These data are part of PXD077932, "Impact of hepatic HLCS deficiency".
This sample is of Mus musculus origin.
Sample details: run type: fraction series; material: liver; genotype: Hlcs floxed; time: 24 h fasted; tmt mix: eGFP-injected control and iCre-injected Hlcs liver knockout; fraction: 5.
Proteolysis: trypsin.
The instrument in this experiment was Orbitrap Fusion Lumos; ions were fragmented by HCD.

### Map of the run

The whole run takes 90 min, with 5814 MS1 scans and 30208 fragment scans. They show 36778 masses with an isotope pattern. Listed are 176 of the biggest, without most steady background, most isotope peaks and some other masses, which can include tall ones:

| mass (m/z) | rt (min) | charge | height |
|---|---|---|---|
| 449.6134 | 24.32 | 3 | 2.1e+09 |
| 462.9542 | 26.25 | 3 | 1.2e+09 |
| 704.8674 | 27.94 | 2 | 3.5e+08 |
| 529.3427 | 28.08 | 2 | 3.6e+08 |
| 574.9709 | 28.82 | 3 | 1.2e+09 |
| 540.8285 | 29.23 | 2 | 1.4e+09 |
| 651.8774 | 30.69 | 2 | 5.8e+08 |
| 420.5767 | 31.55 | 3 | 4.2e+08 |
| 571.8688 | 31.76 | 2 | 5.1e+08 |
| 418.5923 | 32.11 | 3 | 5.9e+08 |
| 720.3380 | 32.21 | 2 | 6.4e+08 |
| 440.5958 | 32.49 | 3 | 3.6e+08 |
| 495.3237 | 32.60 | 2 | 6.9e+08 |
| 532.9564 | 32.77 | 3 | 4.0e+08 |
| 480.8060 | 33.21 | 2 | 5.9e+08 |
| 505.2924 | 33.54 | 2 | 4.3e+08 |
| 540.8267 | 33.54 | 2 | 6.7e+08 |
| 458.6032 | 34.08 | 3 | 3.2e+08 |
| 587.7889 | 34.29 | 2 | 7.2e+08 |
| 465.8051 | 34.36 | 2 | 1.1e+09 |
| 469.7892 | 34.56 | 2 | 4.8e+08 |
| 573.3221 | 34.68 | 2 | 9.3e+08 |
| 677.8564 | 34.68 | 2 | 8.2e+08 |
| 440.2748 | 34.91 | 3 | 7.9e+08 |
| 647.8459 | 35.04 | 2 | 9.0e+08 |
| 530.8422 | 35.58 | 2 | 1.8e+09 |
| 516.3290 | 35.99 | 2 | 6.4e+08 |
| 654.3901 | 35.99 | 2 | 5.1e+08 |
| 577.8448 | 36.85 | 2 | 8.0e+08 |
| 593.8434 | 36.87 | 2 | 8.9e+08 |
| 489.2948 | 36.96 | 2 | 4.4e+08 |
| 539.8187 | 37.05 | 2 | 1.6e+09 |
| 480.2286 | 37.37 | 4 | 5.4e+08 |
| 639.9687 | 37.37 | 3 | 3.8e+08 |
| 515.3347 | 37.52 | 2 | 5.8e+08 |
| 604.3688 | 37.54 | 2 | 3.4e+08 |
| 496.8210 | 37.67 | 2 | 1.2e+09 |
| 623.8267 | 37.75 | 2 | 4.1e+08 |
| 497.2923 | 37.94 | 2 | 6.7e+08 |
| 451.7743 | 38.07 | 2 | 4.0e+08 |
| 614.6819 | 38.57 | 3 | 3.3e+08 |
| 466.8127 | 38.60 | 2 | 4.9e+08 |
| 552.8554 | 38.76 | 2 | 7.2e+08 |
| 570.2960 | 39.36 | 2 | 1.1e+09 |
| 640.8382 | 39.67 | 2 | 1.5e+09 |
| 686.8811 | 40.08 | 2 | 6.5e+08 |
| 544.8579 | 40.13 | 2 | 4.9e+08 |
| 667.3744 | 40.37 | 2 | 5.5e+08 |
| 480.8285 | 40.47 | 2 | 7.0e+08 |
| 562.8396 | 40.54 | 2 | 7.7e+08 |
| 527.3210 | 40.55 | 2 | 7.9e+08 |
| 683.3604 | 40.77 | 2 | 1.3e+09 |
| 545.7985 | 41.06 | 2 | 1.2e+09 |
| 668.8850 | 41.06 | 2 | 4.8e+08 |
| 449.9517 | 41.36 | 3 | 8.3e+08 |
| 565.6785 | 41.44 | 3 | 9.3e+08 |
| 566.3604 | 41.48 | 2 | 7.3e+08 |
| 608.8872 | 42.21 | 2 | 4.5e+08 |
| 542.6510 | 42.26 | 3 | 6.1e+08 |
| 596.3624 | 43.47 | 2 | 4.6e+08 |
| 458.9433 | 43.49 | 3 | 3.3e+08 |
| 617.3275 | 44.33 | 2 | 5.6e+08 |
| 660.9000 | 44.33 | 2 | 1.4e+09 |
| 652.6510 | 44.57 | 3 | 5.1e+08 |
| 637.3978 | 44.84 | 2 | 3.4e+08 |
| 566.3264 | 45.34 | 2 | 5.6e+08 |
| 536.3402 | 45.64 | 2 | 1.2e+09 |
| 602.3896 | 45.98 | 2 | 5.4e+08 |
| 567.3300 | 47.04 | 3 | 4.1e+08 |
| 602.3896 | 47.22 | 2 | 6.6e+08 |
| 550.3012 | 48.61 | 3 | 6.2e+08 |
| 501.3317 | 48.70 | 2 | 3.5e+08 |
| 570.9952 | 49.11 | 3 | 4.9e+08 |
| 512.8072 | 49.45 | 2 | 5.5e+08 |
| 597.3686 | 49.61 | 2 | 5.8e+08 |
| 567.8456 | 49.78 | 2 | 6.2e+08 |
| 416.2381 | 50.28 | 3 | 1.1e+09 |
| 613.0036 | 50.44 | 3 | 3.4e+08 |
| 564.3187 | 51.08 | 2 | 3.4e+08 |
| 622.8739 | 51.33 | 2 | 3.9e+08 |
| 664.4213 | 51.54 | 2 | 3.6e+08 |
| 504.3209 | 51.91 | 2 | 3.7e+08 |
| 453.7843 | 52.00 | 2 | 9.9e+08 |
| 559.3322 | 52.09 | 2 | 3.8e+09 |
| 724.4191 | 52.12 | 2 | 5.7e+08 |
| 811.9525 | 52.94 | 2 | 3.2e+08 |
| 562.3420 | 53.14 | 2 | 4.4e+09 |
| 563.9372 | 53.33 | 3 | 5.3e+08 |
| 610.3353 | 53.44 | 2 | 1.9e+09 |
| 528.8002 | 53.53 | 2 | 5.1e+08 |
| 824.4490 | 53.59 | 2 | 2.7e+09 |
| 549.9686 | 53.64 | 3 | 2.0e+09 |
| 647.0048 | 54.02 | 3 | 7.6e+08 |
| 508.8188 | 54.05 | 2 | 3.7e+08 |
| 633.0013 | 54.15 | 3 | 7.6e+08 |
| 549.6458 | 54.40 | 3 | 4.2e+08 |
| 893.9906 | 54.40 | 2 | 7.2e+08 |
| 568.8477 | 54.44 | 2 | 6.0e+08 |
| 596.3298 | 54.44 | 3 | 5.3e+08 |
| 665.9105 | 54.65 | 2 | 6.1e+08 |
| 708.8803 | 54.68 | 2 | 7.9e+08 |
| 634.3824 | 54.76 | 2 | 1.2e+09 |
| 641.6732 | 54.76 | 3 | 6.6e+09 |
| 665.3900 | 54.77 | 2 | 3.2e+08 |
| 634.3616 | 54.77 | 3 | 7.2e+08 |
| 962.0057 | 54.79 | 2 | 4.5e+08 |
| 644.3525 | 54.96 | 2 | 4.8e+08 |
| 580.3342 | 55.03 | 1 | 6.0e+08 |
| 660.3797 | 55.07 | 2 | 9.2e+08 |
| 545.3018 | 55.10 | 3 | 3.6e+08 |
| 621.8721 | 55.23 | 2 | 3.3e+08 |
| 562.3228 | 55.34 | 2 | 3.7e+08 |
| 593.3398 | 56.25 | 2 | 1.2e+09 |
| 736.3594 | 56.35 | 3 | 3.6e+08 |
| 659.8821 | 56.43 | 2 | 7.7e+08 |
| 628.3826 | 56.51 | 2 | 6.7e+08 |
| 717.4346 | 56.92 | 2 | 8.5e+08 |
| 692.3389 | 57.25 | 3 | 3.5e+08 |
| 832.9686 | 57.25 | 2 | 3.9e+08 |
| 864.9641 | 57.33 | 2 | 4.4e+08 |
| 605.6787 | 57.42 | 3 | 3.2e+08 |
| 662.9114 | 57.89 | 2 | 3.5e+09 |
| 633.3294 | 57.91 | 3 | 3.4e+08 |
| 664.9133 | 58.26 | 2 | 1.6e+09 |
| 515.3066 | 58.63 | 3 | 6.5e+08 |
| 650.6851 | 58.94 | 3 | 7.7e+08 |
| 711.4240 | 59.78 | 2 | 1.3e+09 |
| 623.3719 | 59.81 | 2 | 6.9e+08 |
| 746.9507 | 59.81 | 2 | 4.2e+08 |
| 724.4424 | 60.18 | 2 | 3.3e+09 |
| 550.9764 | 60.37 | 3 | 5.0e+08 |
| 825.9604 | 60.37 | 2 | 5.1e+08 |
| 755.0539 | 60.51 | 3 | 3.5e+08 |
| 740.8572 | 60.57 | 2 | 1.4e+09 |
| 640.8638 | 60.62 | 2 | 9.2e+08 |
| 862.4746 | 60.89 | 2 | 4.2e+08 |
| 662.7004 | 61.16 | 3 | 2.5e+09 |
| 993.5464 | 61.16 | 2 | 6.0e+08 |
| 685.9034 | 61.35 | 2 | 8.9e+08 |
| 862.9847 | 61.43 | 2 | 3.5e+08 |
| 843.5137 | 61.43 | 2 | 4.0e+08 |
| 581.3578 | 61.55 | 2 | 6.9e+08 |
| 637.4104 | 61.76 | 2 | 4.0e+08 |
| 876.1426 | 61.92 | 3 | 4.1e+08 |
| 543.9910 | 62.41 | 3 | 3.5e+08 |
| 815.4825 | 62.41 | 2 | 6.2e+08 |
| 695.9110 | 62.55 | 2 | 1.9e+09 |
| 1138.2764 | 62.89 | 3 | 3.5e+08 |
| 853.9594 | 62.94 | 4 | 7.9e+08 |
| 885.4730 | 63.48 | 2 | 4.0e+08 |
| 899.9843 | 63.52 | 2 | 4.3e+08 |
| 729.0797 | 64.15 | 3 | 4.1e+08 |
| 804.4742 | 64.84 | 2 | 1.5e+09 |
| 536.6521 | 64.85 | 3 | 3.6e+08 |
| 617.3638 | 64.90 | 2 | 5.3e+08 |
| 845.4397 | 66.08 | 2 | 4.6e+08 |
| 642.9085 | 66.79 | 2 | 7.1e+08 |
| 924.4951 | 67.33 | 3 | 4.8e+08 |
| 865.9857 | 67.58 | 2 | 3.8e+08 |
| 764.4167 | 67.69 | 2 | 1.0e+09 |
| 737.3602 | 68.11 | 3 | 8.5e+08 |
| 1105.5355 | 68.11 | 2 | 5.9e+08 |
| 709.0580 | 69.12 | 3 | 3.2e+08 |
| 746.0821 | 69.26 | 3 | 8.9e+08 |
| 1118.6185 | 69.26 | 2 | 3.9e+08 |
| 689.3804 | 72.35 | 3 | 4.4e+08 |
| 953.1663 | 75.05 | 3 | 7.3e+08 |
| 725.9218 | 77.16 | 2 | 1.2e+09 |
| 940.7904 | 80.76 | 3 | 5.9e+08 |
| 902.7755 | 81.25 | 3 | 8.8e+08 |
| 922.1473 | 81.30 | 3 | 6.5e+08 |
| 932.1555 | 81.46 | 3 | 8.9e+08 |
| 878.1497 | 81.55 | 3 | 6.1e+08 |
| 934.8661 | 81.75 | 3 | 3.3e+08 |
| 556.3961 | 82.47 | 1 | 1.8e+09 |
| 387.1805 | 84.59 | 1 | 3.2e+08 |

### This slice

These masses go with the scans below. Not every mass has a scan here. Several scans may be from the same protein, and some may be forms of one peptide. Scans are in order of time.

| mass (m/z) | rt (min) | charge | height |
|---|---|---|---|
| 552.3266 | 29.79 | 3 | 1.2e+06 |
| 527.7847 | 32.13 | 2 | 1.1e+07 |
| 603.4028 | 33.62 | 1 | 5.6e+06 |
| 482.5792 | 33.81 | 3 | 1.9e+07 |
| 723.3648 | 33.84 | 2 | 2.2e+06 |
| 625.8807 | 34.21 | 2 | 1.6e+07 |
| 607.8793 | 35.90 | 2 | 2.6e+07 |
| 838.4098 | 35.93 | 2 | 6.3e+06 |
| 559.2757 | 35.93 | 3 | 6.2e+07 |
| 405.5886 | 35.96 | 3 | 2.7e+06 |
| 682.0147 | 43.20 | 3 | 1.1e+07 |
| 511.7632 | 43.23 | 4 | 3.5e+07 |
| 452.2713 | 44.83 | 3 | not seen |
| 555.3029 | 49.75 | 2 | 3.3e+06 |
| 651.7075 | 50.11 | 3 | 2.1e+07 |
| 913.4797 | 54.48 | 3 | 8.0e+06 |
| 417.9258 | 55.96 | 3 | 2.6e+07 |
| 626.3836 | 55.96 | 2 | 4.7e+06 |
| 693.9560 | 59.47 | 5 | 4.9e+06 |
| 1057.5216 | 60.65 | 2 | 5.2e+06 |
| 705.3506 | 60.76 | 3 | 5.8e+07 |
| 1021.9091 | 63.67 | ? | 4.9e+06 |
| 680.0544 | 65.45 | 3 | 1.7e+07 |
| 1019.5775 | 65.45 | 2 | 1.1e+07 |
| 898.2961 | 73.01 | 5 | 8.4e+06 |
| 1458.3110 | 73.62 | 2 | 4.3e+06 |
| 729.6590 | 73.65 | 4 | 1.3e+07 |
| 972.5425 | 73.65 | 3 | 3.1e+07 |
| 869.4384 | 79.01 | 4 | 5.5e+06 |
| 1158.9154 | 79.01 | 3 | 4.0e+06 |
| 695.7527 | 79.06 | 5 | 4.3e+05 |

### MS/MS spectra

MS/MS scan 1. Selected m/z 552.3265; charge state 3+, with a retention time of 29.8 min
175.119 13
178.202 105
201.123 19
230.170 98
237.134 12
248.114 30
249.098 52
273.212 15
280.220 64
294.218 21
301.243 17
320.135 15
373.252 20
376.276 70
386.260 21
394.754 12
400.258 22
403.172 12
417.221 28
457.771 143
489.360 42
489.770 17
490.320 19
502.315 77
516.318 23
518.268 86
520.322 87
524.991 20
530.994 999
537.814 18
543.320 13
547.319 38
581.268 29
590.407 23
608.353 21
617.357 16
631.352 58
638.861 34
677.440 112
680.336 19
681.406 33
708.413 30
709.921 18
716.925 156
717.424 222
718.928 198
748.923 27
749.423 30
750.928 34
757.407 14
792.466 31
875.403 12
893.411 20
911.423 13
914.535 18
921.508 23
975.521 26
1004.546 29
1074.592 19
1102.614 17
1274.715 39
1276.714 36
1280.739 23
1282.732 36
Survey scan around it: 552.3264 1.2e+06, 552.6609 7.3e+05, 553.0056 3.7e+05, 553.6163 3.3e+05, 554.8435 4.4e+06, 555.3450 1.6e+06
Candidate peptides:
1. [TMT6plex]-K[TMT6plex]M[Oxidation]EDSTLK[TMT6plex] - 0.99
Source protein: Sulfotransferase 1 family member D1 (Sult1d1, Q3UZZ6)
Peak identities: 230.17 whole tag, 294.22 b1^2, 376.28 y1, 489.36 y2, 489.77 b4^2, 530.99 precursor-CH4SO^3, 590.41 y3, 631.35 b7-H2O^2, 677.44 y4, 792.47 y5, 914.54 b4-CH4SO, 921.51 y6, 1004.55 y7-CH4SO, 1102.61 b6-CH4SO

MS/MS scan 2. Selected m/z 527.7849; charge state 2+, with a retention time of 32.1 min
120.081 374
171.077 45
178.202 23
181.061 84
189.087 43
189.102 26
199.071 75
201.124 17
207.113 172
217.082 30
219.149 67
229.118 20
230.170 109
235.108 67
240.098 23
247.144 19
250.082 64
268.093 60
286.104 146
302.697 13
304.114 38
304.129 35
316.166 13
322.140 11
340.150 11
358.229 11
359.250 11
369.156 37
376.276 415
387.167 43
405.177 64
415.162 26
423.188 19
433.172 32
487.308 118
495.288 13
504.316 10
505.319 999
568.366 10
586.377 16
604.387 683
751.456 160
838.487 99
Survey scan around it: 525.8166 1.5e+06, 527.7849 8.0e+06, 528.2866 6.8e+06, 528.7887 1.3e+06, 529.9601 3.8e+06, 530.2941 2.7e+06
Candidate peptides:
1. ESSFVEK[TMT6plex] - 0.99
Source protein: NADPH--cytochrome P450 reductase (Por, P37040)
Peak identities: 120.08 imm. F, 189.09 a2, 199.07 b2-H2O, 201.12 internal VE-CO, 207.11 internal SF-CO, 217.08 b2, 219.15 internal FV-CO, 229.12 internal VE, 230.17 whole tag, 235.11 internal SF, 247.14 internal FV, 286.10 b3-H2O, 304.11 b3, 304.13 internal SSF-H2O, 322.14 internal SSF, 359.25 y1-NH3, 376.28 y1, 433.17 b4-H2O, 487.31 y2-H2O, 505.32 y2, 586.38 y3-H2O, 604.39 y3, 751.46 y4, 838.49 y5

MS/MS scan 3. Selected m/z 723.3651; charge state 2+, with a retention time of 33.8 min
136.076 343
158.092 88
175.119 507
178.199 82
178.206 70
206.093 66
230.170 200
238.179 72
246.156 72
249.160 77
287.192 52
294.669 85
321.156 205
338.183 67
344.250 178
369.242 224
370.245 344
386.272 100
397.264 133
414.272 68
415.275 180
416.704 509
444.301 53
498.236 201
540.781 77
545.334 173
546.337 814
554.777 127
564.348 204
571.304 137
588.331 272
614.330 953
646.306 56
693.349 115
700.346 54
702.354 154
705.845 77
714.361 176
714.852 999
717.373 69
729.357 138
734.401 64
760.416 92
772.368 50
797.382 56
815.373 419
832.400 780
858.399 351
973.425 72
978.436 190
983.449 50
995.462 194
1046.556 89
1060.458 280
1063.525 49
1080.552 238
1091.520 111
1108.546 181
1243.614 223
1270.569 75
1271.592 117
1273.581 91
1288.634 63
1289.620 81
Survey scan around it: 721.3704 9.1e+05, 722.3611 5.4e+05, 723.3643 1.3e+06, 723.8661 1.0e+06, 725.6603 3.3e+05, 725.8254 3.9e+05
Candidate peptides:
1. [TMT6plex]-RSDEDYLYR - 0.99
Source protein: NADPH--cytochrome P450 reductase (Por, P37040)
Peak identities: 136.08 imm. Y, 158.09 y1-NH3, 175.12 y1, 230.17 whole tag, 321.16 y2-NH3, 338.18 y2, 386.27 b1, 416.70 b5^2, 498.24 b6^2, 554.78 b7^2, 571.30 b3-NH3, 588.33 b3, 614.33 y4, 700.35 b4-NH3, 714.36 precursor-H2O^2, 714.85 precursor-NH3^2, 717.37 b4, 729.36 y5, 815.37 b5-NH3, 832.40 b5, 858.40 y6, 973.43 y7, 978.44 b6-NH3, 995.46 b6, 1060.46 y8, 1080.55 a7, 1091.52 b7-NH3, 1108.55 b7

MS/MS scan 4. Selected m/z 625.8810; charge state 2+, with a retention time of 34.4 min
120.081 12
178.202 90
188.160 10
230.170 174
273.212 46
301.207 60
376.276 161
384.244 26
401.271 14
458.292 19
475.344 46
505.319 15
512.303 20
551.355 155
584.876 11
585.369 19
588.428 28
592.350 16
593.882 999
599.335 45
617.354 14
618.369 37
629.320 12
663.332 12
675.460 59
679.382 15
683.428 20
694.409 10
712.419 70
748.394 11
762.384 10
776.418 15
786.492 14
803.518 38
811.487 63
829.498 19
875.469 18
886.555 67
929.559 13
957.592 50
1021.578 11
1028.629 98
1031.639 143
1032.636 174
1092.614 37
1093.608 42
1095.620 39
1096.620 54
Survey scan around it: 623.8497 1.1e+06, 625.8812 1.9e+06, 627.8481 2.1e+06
Candidate peptides:
1. [TMT6plex]-AM[Oxidation]QSLVK[TMT6plex] - 0.99
Source protein: Charged multivesicular body protein 3 (Chmp3, Q9CQ10)
Peak identities: 230.17 whole tag, 273.21 a1, 301.21 b1, 376.28 y1, 384.24 b2-CH4SO, 475.34 y2, 512.30 b3-CH4SO, 588.43 y3, 593.88 precursor-CH4SO^2, 599.34 b4-CH4SO, 663.33 b4, 675.46 y4, 712.42 b5-CH4SO, 776.42 b5, 786.49 y5-NH3, 803.52 y5, 811.49 b6-CH4SO, 886.56 y6-CH4SO

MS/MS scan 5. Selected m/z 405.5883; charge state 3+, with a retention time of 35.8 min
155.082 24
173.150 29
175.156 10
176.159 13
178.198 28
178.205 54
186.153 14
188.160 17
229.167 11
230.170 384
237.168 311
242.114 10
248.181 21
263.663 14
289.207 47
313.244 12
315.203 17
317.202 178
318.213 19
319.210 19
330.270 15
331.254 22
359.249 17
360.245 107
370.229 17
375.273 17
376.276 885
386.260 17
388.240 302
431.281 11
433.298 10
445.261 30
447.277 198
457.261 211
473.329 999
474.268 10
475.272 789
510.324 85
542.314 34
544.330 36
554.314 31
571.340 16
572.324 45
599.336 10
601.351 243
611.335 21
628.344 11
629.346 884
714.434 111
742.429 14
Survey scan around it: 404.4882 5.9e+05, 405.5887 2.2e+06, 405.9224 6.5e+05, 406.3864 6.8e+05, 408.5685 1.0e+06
Candidate peptides:
1. [TMT6plex]-SASPGLPK[TMT6plex] - 0.99
Source protein: Protein SET (Set, Q9EQU5)
Peak identities: 155.08 internal PG, 230.17 whole tag, 237.17 y2^2, 242.11 internal SPG, 289.21 a1, 317.20 b1, 359.25 y1-NH3, 360.25 a2, 370.23 b2-H2O, 376.28 y1, 388.24 b2, 447.28 a3, 457.26 b3-H2O, 473.33 y2, 475.27 b3, 544.33 a4, 554.31 b4-H2O, 572.32 b4, 601.35 a5, 611.34 b5-H2O, 629.35 b5, 714.43 a6, 742.43 b6

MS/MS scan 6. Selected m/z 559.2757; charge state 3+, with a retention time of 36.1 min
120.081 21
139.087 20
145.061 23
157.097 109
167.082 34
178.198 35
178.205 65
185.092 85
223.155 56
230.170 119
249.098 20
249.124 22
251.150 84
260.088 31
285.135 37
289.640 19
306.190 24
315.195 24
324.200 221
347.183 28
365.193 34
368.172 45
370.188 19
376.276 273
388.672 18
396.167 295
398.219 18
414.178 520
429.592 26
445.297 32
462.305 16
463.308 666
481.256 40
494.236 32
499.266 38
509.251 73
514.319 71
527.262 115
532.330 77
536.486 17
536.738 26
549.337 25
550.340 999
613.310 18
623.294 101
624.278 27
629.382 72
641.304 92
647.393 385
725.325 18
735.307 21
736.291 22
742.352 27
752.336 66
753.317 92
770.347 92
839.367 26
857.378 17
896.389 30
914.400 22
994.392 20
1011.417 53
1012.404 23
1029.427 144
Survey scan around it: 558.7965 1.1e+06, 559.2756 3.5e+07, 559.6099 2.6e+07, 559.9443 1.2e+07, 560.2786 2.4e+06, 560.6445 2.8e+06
Candidate peptides:
1. EFHLNESGDPSSK[TMT6plex] - 0.99
Source protein: Protein SET (Set, Q9EQU5)
Peak identities: 120.08 imm. F, 145.06 internal SG, 157.10 internal PS-CO, 167.08 internal PS-H2O, 185.09 internal PS, 223.16 y2-H2O^2, 230.17 whole tag, 249.12 a2, 251.15 internal HL, 260.09 internal SGD, 285.14 internal FH, 315.20 y4-H2O^2, 324.20 y4^2, 365.19 internal HLN, 376.28 y1, 396.17 b3-H2O, 398.22 internal FHL, 414.18 b3, 445.30 y2-H2O, 463.31 y2, 494.24 internal HLNE, 499.27 a4, 509.25 b4-H2O, 527.26 b4, 532.33 y3-H2O, 550.34 y3, 613.31 a5, 623.29 b5-H2O, 624.28 b5-NH3, 629.38 y4-H2O, 641.30 b5, 647.39 y4, 742.35 a6, 752.34 b6-H2O, 753.32 b6-NH3, 770.35 b6, 839.37 b7-H2O, 857.38 b7, 896.39 b8-H2O, 914.40 b8, 1011.42 b9-H2O, 1012.40 b9-NH3, 1029.43 b9

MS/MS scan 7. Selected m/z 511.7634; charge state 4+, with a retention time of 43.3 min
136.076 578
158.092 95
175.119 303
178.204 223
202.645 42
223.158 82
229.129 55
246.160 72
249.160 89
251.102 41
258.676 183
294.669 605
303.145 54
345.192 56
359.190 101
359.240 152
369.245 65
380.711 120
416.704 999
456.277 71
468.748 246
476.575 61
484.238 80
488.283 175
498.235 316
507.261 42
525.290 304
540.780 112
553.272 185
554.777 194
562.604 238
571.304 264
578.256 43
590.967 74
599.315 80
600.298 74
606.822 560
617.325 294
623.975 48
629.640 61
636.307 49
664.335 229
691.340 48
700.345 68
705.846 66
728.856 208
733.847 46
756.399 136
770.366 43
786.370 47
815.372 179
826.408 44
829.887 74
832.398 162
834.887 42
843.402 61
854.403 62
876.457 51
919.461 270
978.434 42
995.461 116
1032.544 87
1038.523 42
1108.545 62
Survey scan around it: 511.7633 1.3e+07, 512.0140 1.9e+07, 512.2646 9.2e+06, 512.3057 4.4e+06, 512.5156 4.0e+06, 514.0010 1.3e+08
Against scan 3, this peptide measures about 598.31 Da heavier. Recurring here: scan 3's b5, b5^2, b6, b6^2, b7, b7^2 and y1.
Candidate peptides:
1. [TMT6plex]-RSDEDYLYREELAR - 0.99
Source protein: NADPH--cytochrome P450 reductase (Por, P37040)
Peak identities: 136.08 imm. Y, 158.09 y1-NH3, 175.12 y1, 229.13 y2-NH3, 294.67 b3^2, 359.19 b4^2, 359.24 y3, 416.70 b5^2, 456.28 b2-NH3, 468.75 y7^2, 476.58 b9^3, 488.28 y4, 498.24 b6^2, 507.26 precursor-H2O^4, 525.29 y8^2, 554.78 b7^2, 562.60 b11^3, 571.30 b3-NH3, 578.26 internal YREE, 599.32 y5-H2O, 600.30 b12^3, 606.82 y9^2, 617.33 y5, 623.98 b13^3, 636.31 b8^2, 664.34 y10^2, 700.35 b4-NH3, 705.85 b9-NH3^2, 728.86 y11^2, 756.40 y6-NH3, 770.37 b10-NH3^2, 786.37 y12^2, 815.37 b5-NH3, 829.89 y13^2, 832.40 b5, 834.89 b11-NH3^2, 843.40 b11^2, 919.46 y7-NH3, 978.43 b6-NH3, 995.46 b6, 1032.54 y8-NH3, 1108.55 b7

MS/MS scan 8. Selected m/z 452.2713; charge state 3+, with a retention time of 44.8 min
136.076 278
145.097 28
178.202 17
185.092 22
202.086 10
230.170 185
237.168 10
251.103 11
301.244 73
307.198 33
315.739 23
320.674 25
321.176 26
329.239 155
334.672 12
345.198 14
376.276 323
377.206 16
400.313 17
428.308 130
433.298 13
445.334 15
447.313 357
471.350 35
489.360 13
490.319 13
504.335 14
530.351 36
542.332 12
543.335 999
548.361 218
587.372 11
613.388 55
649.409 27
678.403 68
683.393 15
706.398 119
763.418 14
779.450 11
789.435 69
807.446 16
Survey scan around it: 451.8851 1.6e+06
Candidate peptides:
1. [TMT6plex]-VVDYTTAK[TMT6plex] - 0.99
Source protein: Ras-related protein Rab-1A (Rab1a, P62821)
Peak identities: 136.08 imm. Y, 230.17 whole tag, 301.24 a1, 329.24 b1, 376.28 y1, 400.31 a2, 428.31 b2, 447.31 y2, 530.35 y3-H2O, 543.34 b3, 548.36 y3, 649.41 y4, 678.40 a4, 706.40 b4, 779.45 a5, 789.44 b5-H2O, 807.45 b5

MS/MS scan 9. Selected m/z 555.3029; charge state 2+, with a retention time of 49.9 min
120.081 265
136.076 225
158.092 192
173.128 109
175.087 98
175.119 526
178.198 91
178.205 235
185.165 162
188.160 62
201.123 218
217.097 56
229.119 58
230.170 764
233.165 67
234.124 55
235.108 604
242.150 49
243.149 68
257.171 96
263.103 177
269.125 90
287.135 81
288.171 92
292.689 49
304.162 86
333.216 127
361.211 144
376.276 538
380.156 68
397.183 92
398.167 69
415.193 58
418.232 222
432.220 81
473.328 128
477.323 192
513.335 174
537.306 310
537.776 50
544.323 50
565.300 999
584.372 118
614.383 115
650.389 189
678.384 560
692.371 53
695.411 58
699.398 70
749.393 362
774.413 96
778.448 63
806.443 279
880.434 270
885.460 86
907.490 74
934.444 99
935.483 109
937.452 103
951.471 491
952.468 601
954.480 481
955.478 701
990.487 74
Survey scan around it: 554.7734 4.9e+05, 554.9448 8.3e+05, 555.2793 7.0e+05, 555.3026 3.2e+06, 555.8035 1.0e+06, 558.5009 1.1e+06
Candidate peptides:
1. [TMT6plex]-MGFIQER - 0.99
Source protein: NADPH--cytochrome P450 reductase (Por, P37040)
Peak identities: 120.08 imm. F, 158.09 y1-NH3, 175.12 y1, 230.17 whole tag, 287.14 y2-NH3, 304.16 y2, 333.22 a1, 361.21 b1, 415.19 y3-NH3, 418.23 b2, 432.22 y3, 537.31 a3, 565.30 b3, 650.39 a4, 678.38 b4, 692.37 y5, 749.39 y6, 778.45 a5, 806.44 b5, 907.49 a6, 935.48 b6

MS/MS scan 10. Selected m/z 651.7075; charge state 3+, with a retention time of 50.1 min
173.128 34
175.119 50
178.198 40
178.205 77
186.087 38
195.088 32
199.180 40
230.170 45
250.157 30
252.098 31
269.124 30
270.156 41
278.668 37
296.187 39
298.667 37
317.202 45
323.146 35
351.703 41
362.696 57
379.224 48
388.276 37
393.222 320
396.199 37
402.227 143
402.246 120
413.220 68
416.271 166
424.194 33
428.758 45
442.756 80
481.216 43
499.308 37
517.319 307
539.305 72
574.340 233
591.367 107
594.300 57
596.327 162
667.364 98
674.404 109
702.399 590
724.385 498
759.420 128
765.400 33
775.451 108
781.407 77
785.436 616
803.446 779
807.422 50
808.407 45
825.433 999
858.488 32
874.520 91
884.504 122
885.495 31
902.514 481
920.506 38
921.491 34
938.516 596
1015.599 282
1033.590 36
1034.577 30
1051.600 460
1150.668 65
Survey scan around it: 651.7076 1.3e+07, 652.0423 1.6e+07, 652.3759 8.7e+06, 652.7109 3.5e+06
Candidate peptides:
1. [TMT6plex]-SVTGQTVLITGAGHGIGR - 0.99
Source protein: 17-beta-hydroxysteroid dehydrogenase 13 (Hsd17b13, Q8VCR2)
Peak identities: 175.12 y1, 186.09 internal GQ, 195.09 internal GH, 230.17 whole tag, 270.16 y5^2, 298.67 y6^2, 317.20 b1, 323.15 internal GAGH, 362.70 y8^2, 388.28 a2, 402.25 y4, 413.22 y9^2, 416.27 b2, 499.31 b3-H2O, 517.32 b3, 539.31 y5, 574.34 b4, 596.33 y6, 667.36 y7, 674.40 a5, 702.40 b5, 724.39 y8, 775.45 a6, 785.44 b6-H2O, 803.45 b6, 807.42 y9-H2O, 808.41 y9-NH3, 825.43 y9, 874.52 a7, 884.50 b7-H2O, 885.50 b7-NH3, 902.51 b7, 920.51 y10-H2O, 921.49 y10-NH3, 938.52 y10, 1015.60 b8, 1033.59 y11-H2O, 1034.58 y11-NH3, 1051.60 y11, 1150.67 y12

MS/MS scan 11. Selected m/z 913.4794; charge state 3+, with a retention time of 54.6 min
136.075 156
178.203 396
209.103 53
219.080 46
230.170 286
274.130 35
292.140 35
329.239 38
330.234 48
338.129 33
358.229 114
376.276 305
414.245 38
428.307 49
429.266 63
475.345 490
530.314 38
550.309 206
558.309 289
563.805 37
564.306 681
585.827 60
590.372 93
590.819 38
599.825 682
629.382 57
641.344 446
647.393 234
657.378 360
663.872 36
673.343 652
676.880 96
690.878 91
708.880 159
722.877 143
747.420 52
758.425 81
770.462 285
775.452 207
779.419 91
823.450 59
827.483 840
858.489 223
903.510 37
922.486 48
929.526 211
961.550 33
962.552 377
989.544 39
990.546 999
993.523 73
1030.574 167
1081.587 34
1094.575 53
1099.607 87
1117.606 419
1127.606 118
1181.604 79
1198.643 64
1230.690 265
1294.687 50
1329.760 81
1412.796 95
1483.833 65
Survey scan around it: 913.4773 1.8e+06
Candidate peptides:
1. [TMT6plex]-QAEVLGYHAM[Oxidation]VLSTAM[Oxidation]QGDVK[TMT6plex] - 0.99
Source protein: Glycerate kinase (Glyctk, Q8QZY2)
Peak identities: 136.08 imm. Y, 209.10 internal HA, 219.08 internal AM[Oxidation], 230.17 whole tag, 330.23 a1, 358.23 b1, 376.28 y1, 429.27 b2, 475.35 y2, 530.31 a3, 558.31 b3, 564.31 b8^2, 590.37 y3, 590.82 b9-H2O^2, 599.83 b9^2, 629.38 y4-H2O, 647.39 y4, 657.38 b4, 673.34 b10^2, 722.88 b11^2, 758.43 y5-NH3, 770.46 b5, 775.45 y5, 779.42 b12^2, 827.48 b6, 858.49 y6-CH4SO, 922.49 y6, 929.53 y7-CH4SO, 962.55 a7, 990.55 b7, 993.52 y7, 1030.57 y8-CH4SO, 1094.58 y8, 1099.61 a8, 1117.61 y9-CH4SO, 1127.61 b8, 1181.60 y9, 1198.64 b9, 1230.69 y10-CH4SO, 1294.69 y10, 1329.76 y11-CH4SO

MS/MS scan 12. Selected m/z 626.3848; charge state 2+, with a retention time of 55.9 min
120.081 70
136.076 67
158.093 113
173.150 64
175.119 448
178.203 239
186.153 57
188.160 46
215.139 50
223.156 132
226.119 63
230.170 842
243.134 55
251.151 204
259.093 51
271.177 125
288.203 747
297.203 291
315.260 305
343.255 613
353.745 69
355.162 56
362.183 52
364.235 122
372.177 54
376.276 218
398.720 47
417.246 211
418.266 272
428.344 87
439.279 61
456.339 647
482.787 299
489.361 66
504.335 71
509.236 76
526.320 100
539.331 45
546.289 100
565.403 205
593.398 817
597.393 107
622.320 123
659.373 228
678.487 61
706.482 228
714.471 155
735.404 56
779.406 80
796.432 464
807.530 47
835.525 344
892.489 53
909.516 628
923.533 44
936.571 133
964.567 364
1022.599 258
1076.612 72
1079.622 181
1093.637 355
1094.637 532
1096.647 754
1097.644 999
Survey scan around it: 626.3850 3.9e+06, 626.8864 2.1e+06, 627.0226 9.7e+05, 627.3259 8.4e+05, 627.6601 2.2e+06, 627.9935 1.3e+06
Candidate peptides:
1. [TMT6plex]-LLHIEELR - 0.99
Source protein: RNA transcription, translation and transport factor protein (RTRAF, Q9CQE8)
Peak identities: 158.09 y1-NH3, 175.12 y1, 215.14 internal IE-CO, 223.16 internal LH-CO, 230.17 whole tag, 243.13 internal IE, 251.15 internal LH, 259.09 internal EE, 271.18 y2-NH3, 288.20 y2, 315.26 a1, 343.26 b1, 353.75 b4^2, 364.24 internal LHI, 372.18 internal IEE, 398.72 y6^2, 417.25 y3, 418.27 b5^2, 428.34 a2, 456.34 b2, 482.79 b6^2, 509.24 internal HIEE, 539.33 b7^2, 546.29 y4, 565.40 a3, 593.40 b3, 659.37 y5, 678.49 a4, 706.48 b4, 779.41 y6-NH3, 796.43 y6, 807.53 a5, 835.53 b5, 892.49 y7-NH3, 909.52 y7, 936.57 a6, 964.57 b6

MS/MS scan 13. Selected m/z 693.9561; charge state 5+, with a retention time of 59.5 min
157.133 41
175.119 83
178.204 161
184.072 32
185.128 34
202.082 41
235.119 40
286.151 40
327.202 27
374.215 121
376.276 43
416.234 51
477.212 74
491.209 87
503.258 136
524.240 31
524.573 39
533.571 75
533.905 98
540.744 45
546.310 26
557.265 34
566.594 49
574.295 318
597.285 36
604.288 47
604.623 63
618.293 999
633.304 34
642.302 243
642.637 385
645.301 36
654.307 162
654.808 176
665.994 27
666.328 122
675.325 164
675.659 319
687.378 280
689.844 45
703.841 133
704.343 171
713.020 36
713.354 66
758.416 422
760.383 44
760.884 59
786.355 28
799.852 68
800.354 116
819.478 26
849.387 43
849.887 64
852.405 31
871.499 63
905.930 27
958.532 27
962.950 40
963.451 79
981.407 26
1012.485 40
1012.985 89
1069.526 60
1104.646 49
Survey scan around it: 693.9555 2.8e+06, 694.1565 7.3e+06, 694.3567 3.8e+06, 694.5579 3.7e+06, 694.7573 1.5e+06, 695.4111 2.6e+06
Candidate peptides:
1. [TMT6plex]-ADSDPHGPHTC[Carbamidomethyl]GHVLNVIIGSNSLALAEAQR - 0.99
Source protein: Glycerate kinase (Glyctk, Q8QZY2)
Peak identities: 157.13 internal LA-CO, 175.12 y1, 184.07 internal SN-H2O, 185.13 internal LA, 202.08 internal SN, 235.12 internal PH, 286.15 y2-NH3, 327.20 internal VLN, 374.22 y3, 416.23 b2, 533.57 b13^3, 533.91 b13^3 iso1, 557.27 y5-NH3, 566.59 b14^3, 574.30 y5, 604.29 b15^3, 604.62 b15^3 iso1, 618.29 b4, 642.30 b16^3, 642.64 b16^3 iso1, 675.33 b17^3, 675.66 b17^3 iso1, 687.38 y6, 713.02 b18^3, 713.35 b18^3 iso1, 758.42 y7, 799.85 b13^2, 800.35 b13^2 iso1, 849.39 b14^2, 849.89 b14^2 iso1, 852.41 b6, 871.50 y8, 905.93 b15^2, 958.53 y9, 962.95 b16^2, 963.45 b16^2 iso1, 1012.49 b17^2, 1012.99 b17^2 iso1

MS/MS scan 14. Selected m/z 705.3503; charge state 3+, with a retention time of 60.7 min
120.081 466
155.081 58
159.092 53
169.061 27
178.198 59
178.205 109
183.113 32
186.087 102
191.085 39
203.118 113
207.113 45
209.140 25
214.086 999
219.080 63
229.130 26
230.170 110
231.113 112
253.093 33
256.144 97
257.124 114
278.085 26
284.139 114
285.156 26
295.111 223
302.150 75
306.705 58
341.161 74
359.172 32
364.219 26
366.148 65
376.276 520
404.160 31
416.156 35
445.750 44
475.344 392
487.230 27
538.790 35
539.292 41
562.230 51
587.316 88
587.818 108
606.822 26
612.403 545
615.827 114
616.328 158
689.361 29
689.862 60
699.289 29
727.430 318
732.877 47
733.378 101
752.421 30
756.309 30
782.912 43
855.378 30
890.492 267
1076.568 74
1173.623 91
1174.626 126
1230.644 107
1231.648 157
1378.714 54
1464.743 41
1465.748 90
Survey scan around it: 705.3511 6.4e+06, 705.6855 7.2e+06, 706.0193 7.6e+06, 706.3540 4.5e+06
Candidate peptides:
1. FM[Oxidation]AGQVSFGPWYDHVK[TMT6plex] - 0.99
Source protein: Sulfotransferase 1 family member D1 (Sult1d1, Q3UZZ6)
Peak identities: 120.08 imm. F, 155.08 internal GP, 159.09 imm. W, 186.09 internal GQ, 191.09 internal M[Oxidation]A-CO, 219.08 internal M[Oxidation]A, 230.17 whole tag, 231.11 b2-CH4SO, 253.09 internal DH, 256.14 internal PW-CO, 257.12 internal AGQ, 284.14 internal PW, 285.16 internal GQV, 295.11 b2, 302.15 b3-CH4SO, 306.71 y3^2, 341.16 internal GPW, 359.17 b4-CH4SO, 364.22 y4^2, 366.15 b3, 376.28 y1, 404.16 internal M[Oxidation]AGQ, 416.16 internal YDH, 445.75 y5^2, 475.34 y2, 487.23 b5-CH4SO, 538.79 y6^2, 539.29 y6^2 iso1, 562.23 internal PWYD, 587.32 y7^2, 587.82 y7^2 iso1, 606.82 y8-H2O^2, 612.40 y3, 615.83 y8^2, 616.33 y8^2 iso1, 689.36 y9^2, 699.29 internal PWYDH, 727.43 y4, 732.88 y10^2, 890.49 y5, 1076.57 y6, 1173.62 y7, 1174.63 y7 iso1, 1230.64 y8, 1231.65 y8 iso1, 1464.74 y10

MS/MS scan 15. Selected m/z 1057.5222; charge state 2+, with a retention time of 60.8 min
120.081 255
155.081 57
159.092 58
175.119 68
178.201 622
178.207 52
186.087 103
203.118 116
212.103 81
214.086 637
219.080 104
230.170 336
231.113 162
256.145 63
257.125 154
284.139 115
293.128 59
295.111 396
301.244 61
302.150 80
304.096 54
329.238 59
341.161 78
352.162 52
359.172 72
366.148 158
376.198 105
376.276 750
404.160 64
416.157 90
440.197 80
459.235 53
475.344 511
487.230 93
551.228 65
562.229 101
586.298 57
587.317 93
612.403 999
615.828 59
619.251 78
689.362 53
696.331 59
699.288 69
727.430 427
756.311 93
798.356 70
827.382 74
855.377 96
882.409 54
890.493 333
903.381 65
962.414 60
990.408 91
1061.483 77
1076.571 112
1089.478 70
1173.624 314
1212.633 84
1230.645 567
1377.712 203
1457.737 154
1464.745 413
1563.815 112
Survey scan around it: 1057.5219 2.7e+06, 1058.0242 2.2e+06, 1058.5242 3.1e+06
Same neutral mass as scan 14, at another charge and at about the same time. Recurring here: scan 14's y4, y5, y6, y7, y8, y8^2, y9^2 and y10.
Candidate peptides:
1. FM[Oxidation]AGQVSFGPWYDHVK[TMT6plex] - 0.99
Source protein: Sulfotransferase 1 family member D1 (Sult1d1, Q3UZZ6)
Peak identities: 120.08 imm. F, 155.08 internal GP, 159.09 imm. W, 186.09 internal GQ, 219.08 internal M[Oxidation]A, 230.17 whole tag, 231.11 b2-CH4SO, 256.15 internal PW-CO, 257.13 internal AGQ, 284.14 internal PW, 295.11 b2, 302.15 b3-CH4SO, 341.16 internal GPW, 352.16 internal DHV, 359.17 b4-CH4SO, 366.15 b3, 376.28 y1, 404.16 internal M[Oxidation]AGQ, 416.16 internal YDH, 475.34 y2, 487.23 b5-CH4SO, 551.23 b5, 562.23 internal PWYD, 586.30 b6-CH4SO, 612.40 y3, 615.83 y8^2, 689.36 y9^2, 699.29 internal PWYDH, 727.43 y4, 798.36 internal PWYDHV, 890.49 y5, 1076.57 y6, 1173.62 y7, 1212.63 y8-H2O, 1230.65 y8, 1377.71 y9, 1464.75 y10, 1563.82 y11

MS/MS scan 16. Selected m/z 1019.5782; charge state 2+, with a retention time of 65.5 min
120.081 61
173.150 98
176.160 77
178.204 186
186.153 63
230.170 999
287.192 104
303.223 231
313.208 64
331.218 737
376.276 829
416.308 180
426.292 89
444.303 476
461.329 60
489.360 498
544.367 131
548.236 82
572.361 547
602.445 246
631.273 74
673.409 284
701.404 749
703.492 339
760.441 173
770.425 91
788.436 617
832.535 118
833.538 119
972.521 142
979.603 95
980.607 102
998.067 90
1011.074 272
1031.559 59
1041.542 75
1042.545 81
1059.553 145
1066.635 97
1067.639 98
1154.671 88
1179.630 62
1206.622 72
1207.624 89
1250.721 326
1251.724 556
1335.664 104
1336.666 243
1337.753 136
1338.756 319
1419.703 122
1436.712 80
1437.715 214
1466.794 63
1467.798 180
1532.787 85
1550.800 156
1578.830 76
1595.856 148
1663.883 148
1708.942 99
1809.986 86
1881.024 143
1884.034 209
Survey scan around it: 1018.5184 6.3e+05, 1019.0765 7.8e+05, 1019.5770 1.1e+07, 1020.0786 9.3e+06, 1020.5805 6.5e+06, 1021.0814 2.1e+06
Candidate peptides:
1. [TMT6plex]-TIQESPSSFETLLK[TMT6plex] - 0.99
Source protein: Flavin-containing monooxygenase 1 (Fmo1, P50285)
Peak identities: 120.08 imm. F, 230.17 whole tag, 303.22 a1, 331.22 b1, 376.28 y1, 416.31 a2, 426.29 b2-H2O, 444.30 b2, 489.36 y2, 544.37 a3, 548.24 internal PSSFE, 572.36 b3, 602.45 y3, 673.41 a4, 701.40 b4, 703.49 y4, 760.44 a5, 770.43 b5-H2O, 788.44 b5, 832.54 y5, 833.54 y5 iso1, 972.52 b7, 979.60 y6, 980.61 y6 iso1, 1011.07 precursor-NH3^2, 1031.56 a8, 1041.54 b8-H2O, 1042.55 b8-H2O iso1, 1059.55 b8, 1066.64 y7, 1067.64 y7 iso1, 1206.62 b9, 1207.62 b9 iso1, 1250.72 y9, 1335.66 b10, 1337.75 y10, 1436.71 b11, 1466.79 y11

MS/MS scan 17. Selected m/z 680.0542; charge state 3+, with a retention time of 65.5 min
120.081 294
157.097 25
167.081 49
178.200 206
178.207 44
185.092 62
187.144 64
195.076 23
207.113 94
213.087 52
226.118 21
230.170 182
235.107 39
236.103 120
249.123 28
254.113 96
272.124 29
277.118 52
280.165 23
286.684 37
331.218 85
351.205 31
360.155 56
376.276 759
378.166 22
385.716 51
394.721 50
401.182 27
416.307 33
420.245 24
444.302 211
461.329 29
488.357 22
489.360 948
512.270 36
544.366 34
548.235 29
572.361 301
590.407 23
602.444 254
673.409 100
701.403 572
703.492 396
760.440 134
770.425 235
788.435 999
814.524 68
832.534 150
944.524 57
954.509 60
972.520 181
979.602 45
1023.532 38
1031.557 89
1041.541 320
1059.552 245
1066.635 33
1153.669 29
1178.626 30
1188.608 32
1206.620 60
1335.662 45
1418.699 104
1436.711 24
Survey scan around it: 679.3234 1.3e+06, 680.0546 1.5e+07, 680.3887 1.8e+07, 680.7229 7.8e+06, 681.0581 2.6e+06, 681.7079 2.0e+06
Same neutral mass as scan 16, at another charge and at about the same time. The peaks in common include that scan's b11, y1, y2, y3, y4, y5, y6 and y7.
Candidate peptides:
1. [TMT6plex]-TIQESPSSFETLLK[TMT6plex] - 0.99
Source protein: Flavin-containing monooxygenase 1 (Fmo1, P50285)
Peak identities: 120.08 imm. F, 157.10 internal SP-CO, 167.08 internal SP-H2O, 185.09 internal SP, 207.11 internal SF-CO, 230.17 whole tag, 235.11 internal SF, 249.12 internal FE-CO, 254.11 internal SPS-H2O, 272.12 internal SPS, 277.12 internal FE, 331.22 b1, 360.16 internal FET-H2O, 376.28 y1, 378.17 internal FET, 416.31 a2, 444.30 b2, 489.36 y2, 544.37 a3, 548.24 internal PSSFE, 572.36 b3, 602.44 y3, 673.41 a4, 701.40 b4, 703.49 y4, 760.44 a5, 770.43 b5-H2O, 788.44 b5, 814.52 y5-H2O, 832.53 y5, 944.52 a7, 954.51 b7-H2O, 972.52 b7, 979.60 y6, 1031.56 a8, 1041.54 b8-H2O, 1059.55 b8, 1066.64 y7, 1153.67 y8, 1178.63 a9, 1188.61 b9-H2O, 1206.62 b9, 1335.66 b10, 1418.70 b11-H2O, 1436.71 b11

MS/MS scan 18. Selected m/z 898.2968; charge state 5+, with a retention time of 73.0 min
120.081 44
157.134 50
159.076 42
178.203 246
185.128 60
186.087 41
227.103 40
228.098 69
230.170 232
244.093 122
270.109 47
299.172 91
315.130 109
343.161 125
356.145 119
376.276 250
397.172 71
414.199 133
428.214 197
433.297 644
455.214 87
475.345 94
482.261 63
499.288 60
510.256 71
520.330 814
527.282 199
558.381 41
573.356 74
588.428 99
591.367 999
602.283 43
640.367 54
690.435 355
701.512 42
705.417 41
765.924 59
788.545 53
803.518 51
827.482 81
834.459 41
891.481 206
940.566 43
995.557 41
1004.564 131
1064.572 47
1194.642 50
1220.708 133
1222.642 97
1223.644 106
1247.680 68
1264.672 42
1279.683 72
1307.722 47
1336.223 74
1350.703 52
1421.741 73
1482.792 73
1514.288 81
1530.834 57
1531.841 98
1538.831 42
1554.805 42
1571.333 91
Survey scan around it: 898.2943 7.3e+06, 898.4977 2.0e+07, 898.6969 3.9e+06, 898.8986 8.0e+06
Candidate peptides: no confident match

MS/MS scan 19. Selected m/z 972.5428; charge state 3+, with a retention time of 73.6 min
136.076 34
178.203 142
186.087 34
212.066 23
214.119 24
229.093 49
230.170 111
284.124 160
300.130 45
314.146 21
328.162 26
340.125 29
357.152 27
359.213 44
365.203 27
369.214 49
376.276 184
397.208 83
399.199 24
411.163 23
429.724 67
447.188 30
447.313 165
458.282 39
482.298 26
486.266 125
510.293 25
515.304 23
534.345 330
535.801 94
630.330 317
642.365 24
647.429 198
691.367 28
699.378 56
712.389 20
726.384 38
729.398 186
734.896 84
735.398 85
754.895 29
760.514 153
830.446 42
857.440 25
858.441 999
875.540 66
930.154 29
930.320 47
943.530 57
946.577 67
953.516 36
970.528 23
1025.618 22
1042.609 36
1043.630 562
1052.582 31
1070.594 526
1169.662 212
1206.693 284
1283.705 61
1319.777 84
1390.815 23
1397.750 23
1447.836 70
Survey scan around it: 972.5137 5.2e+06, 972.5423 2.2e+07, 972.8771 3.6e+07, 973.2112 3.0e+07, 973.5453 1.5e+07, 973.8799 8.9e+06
Candidate peptides:
1. [TMT6plex]-EVGDVEIVVNNAGAIYPADLLSAK[TMT6plex] - 0.99
Source protein: 17-beta-hydroxysteroid dehydrogenase 13 (Hsd17b13, Q8VCR2)
Peak identities: 136.08 imm. Y, 186.09 internal NA, 214.12 internal VN, 229.09 internal NN, 230.17 whole tag, 284.12 internal PAD, 300.13 internal NNA, 314.15 internal NAGA, 328.16 internal VNN, 357.15 internal NNAG, 359.21 b1, 376.28 y1, 397.21 internal PADL, 399.20 internal VNNA, 447.19 internal YPAD, 447.31 y2, 458.28 b2, 510.29 internal PADLL, 515.30 b3, 534.35 y3, 630.33 b4, 647.43 y4, 729.40 b5, 760.51 y5, 830.45 a6, 858.44 b6, 875.54 y6, 946.58 y7, 953.52 b7-H2O, 1025.62 y8-H2O, 1043.63 y8, 1052.58 b8-H2O, 1070.59 b8, 1169.66 b9, 1206.69 y9, 1283.71 b10, 1319.78 y10, 1390.82 y11, 1397.75 b11, 1447.84 y12

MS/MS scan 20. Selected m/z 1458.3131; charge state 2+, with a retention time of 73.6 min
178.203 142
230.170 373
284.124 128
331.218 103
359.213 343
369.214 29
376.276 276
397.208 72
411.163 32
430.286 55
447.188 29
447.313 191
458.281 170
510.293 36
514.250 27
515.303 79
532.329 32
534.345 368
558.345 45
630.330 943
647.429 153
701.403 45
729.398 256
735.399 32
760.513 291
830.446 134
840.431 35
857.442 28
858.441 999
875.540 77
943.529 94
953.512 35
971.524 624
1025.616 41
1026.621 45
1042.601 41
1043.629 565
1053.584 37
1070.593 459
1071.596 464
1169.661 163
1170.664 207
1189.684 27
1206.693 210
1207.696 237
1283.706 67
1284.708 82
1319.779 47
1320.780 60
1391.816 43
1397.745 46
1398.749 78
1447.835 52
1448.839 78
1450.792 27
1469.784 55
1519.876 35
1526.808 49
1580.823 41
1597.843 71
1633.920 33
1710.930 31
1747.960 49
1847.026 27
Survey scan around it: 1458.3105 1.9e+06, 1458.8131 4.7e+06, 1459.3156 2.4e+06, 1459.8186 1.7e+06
The same neutral mass as scan 19, in a different charge state and at about the same time. Recurring here: scan 19's y3, y4, y5, y6, y8, y9, y10 and y12.
Candidate peptides:
1. [TMT6plex]-EVGDVEIVVNNAGAIYPADLLSAK[TMT6plex] - 0.99
Source protein: 17-beta-hydroxysteroid dehydrogenase 13 (Hsd17b13, Q8VCR2)
Peak identities: 230.17 whole tag, 284.12 internal PAD, 331.22 a1, 359.21 b1, 376.28 y1, 397.21 internal PADL, 430.29 a2, 447.19 internal YPAD, 447.31 y2, 458.28 b2, 510.29 internal PADLL, 515.30 b3, 534.35 y3, 630.33 b4, 647.43 y4, 701.40 a5, 729.40 b5, 760.51 y5, 830.45 a6, 840.43 b6-H2O, 858.44 b6, 875.54 y6, 943.53 a7, 953.51 b7-H2O, 971.52 b7, 1025.62 y8-H2O, 1026.62 y8-H2O iso1, 1042.60 a8, 1043.63 y8, 1070.59 b8, 1071.60 b8 iso1, 1169.66 b9, 1170.66 b9 iso1, 1206.69 y9, 1207.70 y9 iso1, 1283.71 b10, 1284.71 b10 iso1, 1319.78 y10, 1320.78 y10 iso1, 1397.75 b11, 1447.84 y12, 1448.84 y12 iso1

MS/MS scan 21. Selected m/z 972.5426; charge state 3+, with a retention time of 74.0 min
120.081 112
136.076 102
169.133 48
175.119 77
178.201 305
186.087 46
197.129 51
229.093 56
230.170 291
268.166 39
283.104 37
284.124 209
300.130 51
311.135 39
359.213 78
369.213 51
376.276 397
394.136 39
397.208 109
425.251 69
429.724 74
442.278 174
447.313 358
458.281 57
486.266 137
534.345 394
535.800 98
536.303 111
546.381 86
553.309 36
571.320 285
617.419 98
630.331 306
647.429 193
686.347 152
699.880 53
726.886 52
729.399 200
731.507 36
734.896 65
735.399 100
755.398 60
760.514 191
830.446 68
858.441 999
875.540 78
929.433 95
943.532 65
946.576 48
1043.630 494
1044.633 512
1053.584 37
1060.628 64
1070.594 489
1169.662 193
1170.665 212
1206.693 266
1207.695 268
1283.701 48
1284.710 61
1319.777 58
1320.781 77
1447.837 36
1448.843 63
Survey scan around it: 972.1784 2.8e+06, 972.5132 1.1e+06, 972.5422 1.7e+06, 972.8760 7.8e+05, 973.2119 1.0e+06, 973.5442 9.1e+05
Same precursor as scan 19 and at about the same time. The peaks in common include scan 19's y4, y5, y6, y7, y8, y9, y10 and y12.
Candidate peptides:
1. [TMT6plex]-EVGDVEIVVNNAGAIYPADLLSAK[TMT6plex] - 0.99
Source protein: 17-beta-hydroxysteroid dehydrogenase 13 (Hsd17b13, Q8VCR2)
Peak identities: 136.08 imm. Y, 186.09 internal NA, 229.09 internal NN, 230.17 whole tag, 284.12 internal PAD, 300.13 internal NNA, 359.21 b1, 376.28 y1, 397.21 internal PADL, 447.31 y2, 458.28 b2, 534.35 y3, 630.33 b4, 647.43 y4, 729.40 b5, 760.51 y5, 830.45 a6, 858.44 b6, 875.54 y6, 946.58 y7, 1043.63 y8, 1044.63 y8 iso1, 1070.59 b8, 1169.66 b9, 1170.67 b9 iso1, 1206.69 y9, 1207.70 y9 iso1, 1283.70 b10, 1284.71 b10 iso1, 1319.78 y10, 1320.78 y10 iso1, 1447.84 y12

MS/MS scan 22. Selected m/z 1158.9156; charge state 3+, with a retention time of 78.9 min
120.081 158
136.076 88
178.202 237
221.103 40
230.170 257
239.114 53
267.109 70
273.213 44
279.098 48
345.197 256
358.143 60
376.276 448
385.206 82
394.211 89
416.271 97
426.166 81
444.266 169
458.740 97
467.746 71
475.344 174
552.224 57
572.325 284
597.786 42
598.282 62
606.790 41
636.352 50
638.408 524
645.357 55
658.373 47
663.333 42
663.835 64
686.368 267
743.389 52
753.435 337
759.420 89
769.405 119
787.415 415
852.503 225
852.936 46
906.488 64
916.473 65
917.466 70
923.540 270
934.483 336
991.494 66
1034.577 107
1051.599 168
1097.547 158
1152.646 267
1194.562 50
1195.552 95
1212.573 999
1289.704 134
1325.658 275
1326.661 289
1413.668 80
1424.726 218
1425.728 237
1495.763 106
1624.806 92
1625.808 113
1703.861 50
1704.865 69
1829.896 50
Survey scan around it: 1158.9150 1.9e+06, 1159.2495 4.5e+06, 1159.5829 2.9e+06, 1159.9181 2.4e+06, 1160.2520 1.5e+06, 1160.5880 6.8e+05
Candidate peptides:
1. [TMT6plex]-DVQNTFYDIVAEFGPMEHTQAVDYVK[TMT6plex] - 0.99
Source protein: NADPH--cytochrome P450 reductase (Por, P37040)
Peak identities: 120.08 imm. F, 136.08 imm. Y, 221.10 internal HT-H2O, 230.17 whole tag, 239.11 internal HT, 267.11 internal EH, 279.10 internal YD, 345.20 b1, 358.14 internal PME, 376.28 y1, 416.27 a2, 426.17 internal FYD, 444.27 b2, 475.34 y2, 572.33 b3, 636.35 y9-H2O^2, 638.41 y3, 645.36 y9^2, 658.37 a4, 686.37 b4, 753.44 y4, 759.42 a5, 769.41 b5-H2O, 787.42 b5, 852.50 y5, 906.49 a6, 916.47 b6-H2O, 923.54 y6, 934.48 b6, 1034.58 y7-NH3, 1051.60 y7, 1097.55 b7, 1152.65 y8, 1194.56 b8-H2O, 1195.55 b8-NH3, 1212.57 b8, 1289.70 y9, 1325.66 b9, 1326.66 b9 iso1, 1424.73 b10, 1425.73 b10 iso1, 1495.76 b11, 1624.81 b12, 1625.81 b12 iso1, 1703.86 y13, 1704.87 y13 iso1

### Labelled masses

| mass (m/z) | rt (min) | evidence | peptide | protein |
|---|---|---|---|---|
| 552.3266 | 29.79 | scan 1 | [TMT6plex]-K[TMT6plex]M[Oxidation]EDSTLK[TMT6plex] | Sult1d1 |
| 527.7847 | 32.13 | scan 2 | ESSFVEK[TMT6plex] | Por |
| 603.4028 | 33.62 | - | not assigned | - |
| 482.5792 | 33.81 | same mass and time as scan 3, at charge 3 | [TMT6plex]-RSDEDYLYR | Por |
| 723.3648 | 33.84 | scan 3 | [TMT6plex]-RSDEDYLYR | Por |
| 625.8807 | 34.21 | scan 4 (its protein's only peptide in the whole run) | [TMT6plex]-AM[Oxidation]QSLVK[TMT6plex] | Chmp3 (rests on one peptide) |
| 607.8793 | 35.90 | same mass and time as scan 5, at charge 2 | [TMT6plex]-SASPGLPK[TMT6plex] | Set |
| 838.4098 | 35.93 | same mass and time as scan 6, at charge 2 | EFHLNESGDPSSK[TMT6plex] | Set |
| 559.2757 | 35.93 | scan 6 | EFHLNESGDPSSK[TMT6plex] | Set |
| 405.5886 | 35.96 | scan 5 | [TMT6plex]-SASPGLPK[TMT6plex] | Set |
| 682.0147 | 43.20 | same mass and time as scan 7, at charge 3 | [TMT6plex]-RSDEDYLYREELAR | Por |
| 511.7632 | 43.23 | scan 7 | [TMT6plex]-RSDEDYLYREELAR | Por |
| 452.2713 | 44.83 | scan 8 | [TMT6plex]-VVDYTTAK[TMT6plex] | Rab1a |
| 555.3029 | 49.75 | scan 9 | [TMT6plex]-MGFIQER | Por |
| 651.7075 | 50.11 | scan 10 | [TMT6plex]-SVTGQTVLITGAGHGIGR | Hsd17b13 |
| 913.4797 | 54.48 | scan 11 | [TMT6plex]-QAEVLGYHAM[Oxidation]VLSTAM[Oxidation]QGDVK[TMT6plex] | Glyctk |
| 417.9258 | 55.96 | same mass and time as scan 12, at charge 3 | [TMT6plex]-LLHIEELR | RTRAF |
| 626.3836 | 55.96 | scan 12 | [TMT6plex]-LLHIEELR | RTRAF |
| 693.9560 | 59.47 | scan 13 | [TMT6plex]-ADSDPHGPHTC[Carbamidomethyl]GHVLNVIIGSNSLALAEAQR | Glyctk |
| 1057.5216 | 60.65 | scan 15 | FM[Oxidation]AGQVSFGPWYDHVK[TMT6plex] | Sult1d1 |
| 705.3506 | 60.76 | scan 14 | FM[Oxidation]AGQVSFGPWYDHVK[TMT6plex] | Sult1d1 |
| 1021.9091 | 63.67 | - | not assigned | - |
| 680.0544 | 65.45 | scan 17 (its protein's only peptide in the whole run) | [TMT6plex]-TIQESPSSFETLLK[TMT6plex] | Fmo1 (rests on one peptide) |
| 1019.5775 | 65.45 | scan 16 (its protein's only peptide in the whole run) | [TMT6plex]-TIQESPSSFETLLK[TMT6plex] | Fmo1 (rests on one peptide) |
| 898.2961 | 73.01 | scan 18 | not assigned | - |
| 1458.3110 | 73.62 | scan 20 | [TMT6plex]-EVGDVEIVVNNAGAIYPADLLSAK[TMT6plex] | Hsd17b13 |
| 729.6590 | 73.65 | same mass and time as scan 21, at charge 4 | [TMT6plex]-EVGDVEIVVNNAGAIYPADLLSAK[TMT6plex] | Hsd17b13 |
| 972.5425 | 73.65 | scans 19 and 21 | [TMT6plex]-EVGDVEIVVNNAGAIYPADLLSAK[TMT6plex] | Hsd17b13 |
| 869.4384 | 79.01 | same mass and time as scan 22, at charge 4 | [TMT6plex]-DVQNTFYDIVAEFGPMEHTQAVDYVK[TMT6plex] | Por |
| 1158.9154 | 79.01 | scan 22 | [TMT6plex]-DVQNTFYDIVAEFGPMEHTQAVDYVK[TMT6plex] | Por |
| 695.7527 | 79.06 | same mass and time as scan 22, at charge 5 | [TMT6plex]-DVQNTFYDIVAEFGPMEHTQAVDYVK[TMT6plex] | Por |

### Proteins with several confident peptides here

- Scans 1, 14 and 15: 2 peptides of Sulfotransferase 1 family member D1 (Sult1d1, Q3UZZ6). These scans cover residues 162-177 and 283-290 of its 295 residues.
- Scans 2, 3, 7, 9 and 22: 5 peptides of NADPH--cytochrome P450 reductase (Por, P37040). These scans cover residues 66-72, 541-547, 568-581 and 639-664 of its 678 residues.
- Scans 5 and 6: 2 peptides of Protein SET (Set, Q9EQU5). These scans cover residues 28-35 and 154-166 of its 289 residues.
- Scans 10, 19, 20 and 21: 2 peptides of 17-beta-hydroxysteroid dehydrogenase 13 (Hsd17b13, Q8VCR2). These scans cover residues 33-50 and 110-133 of its 304 residues.
- Scans 11 and 13: 2 peptides of Glycerate kinase (Glyctk, Q8QZY2). These scans cover residues 291-342 of its 523 residues.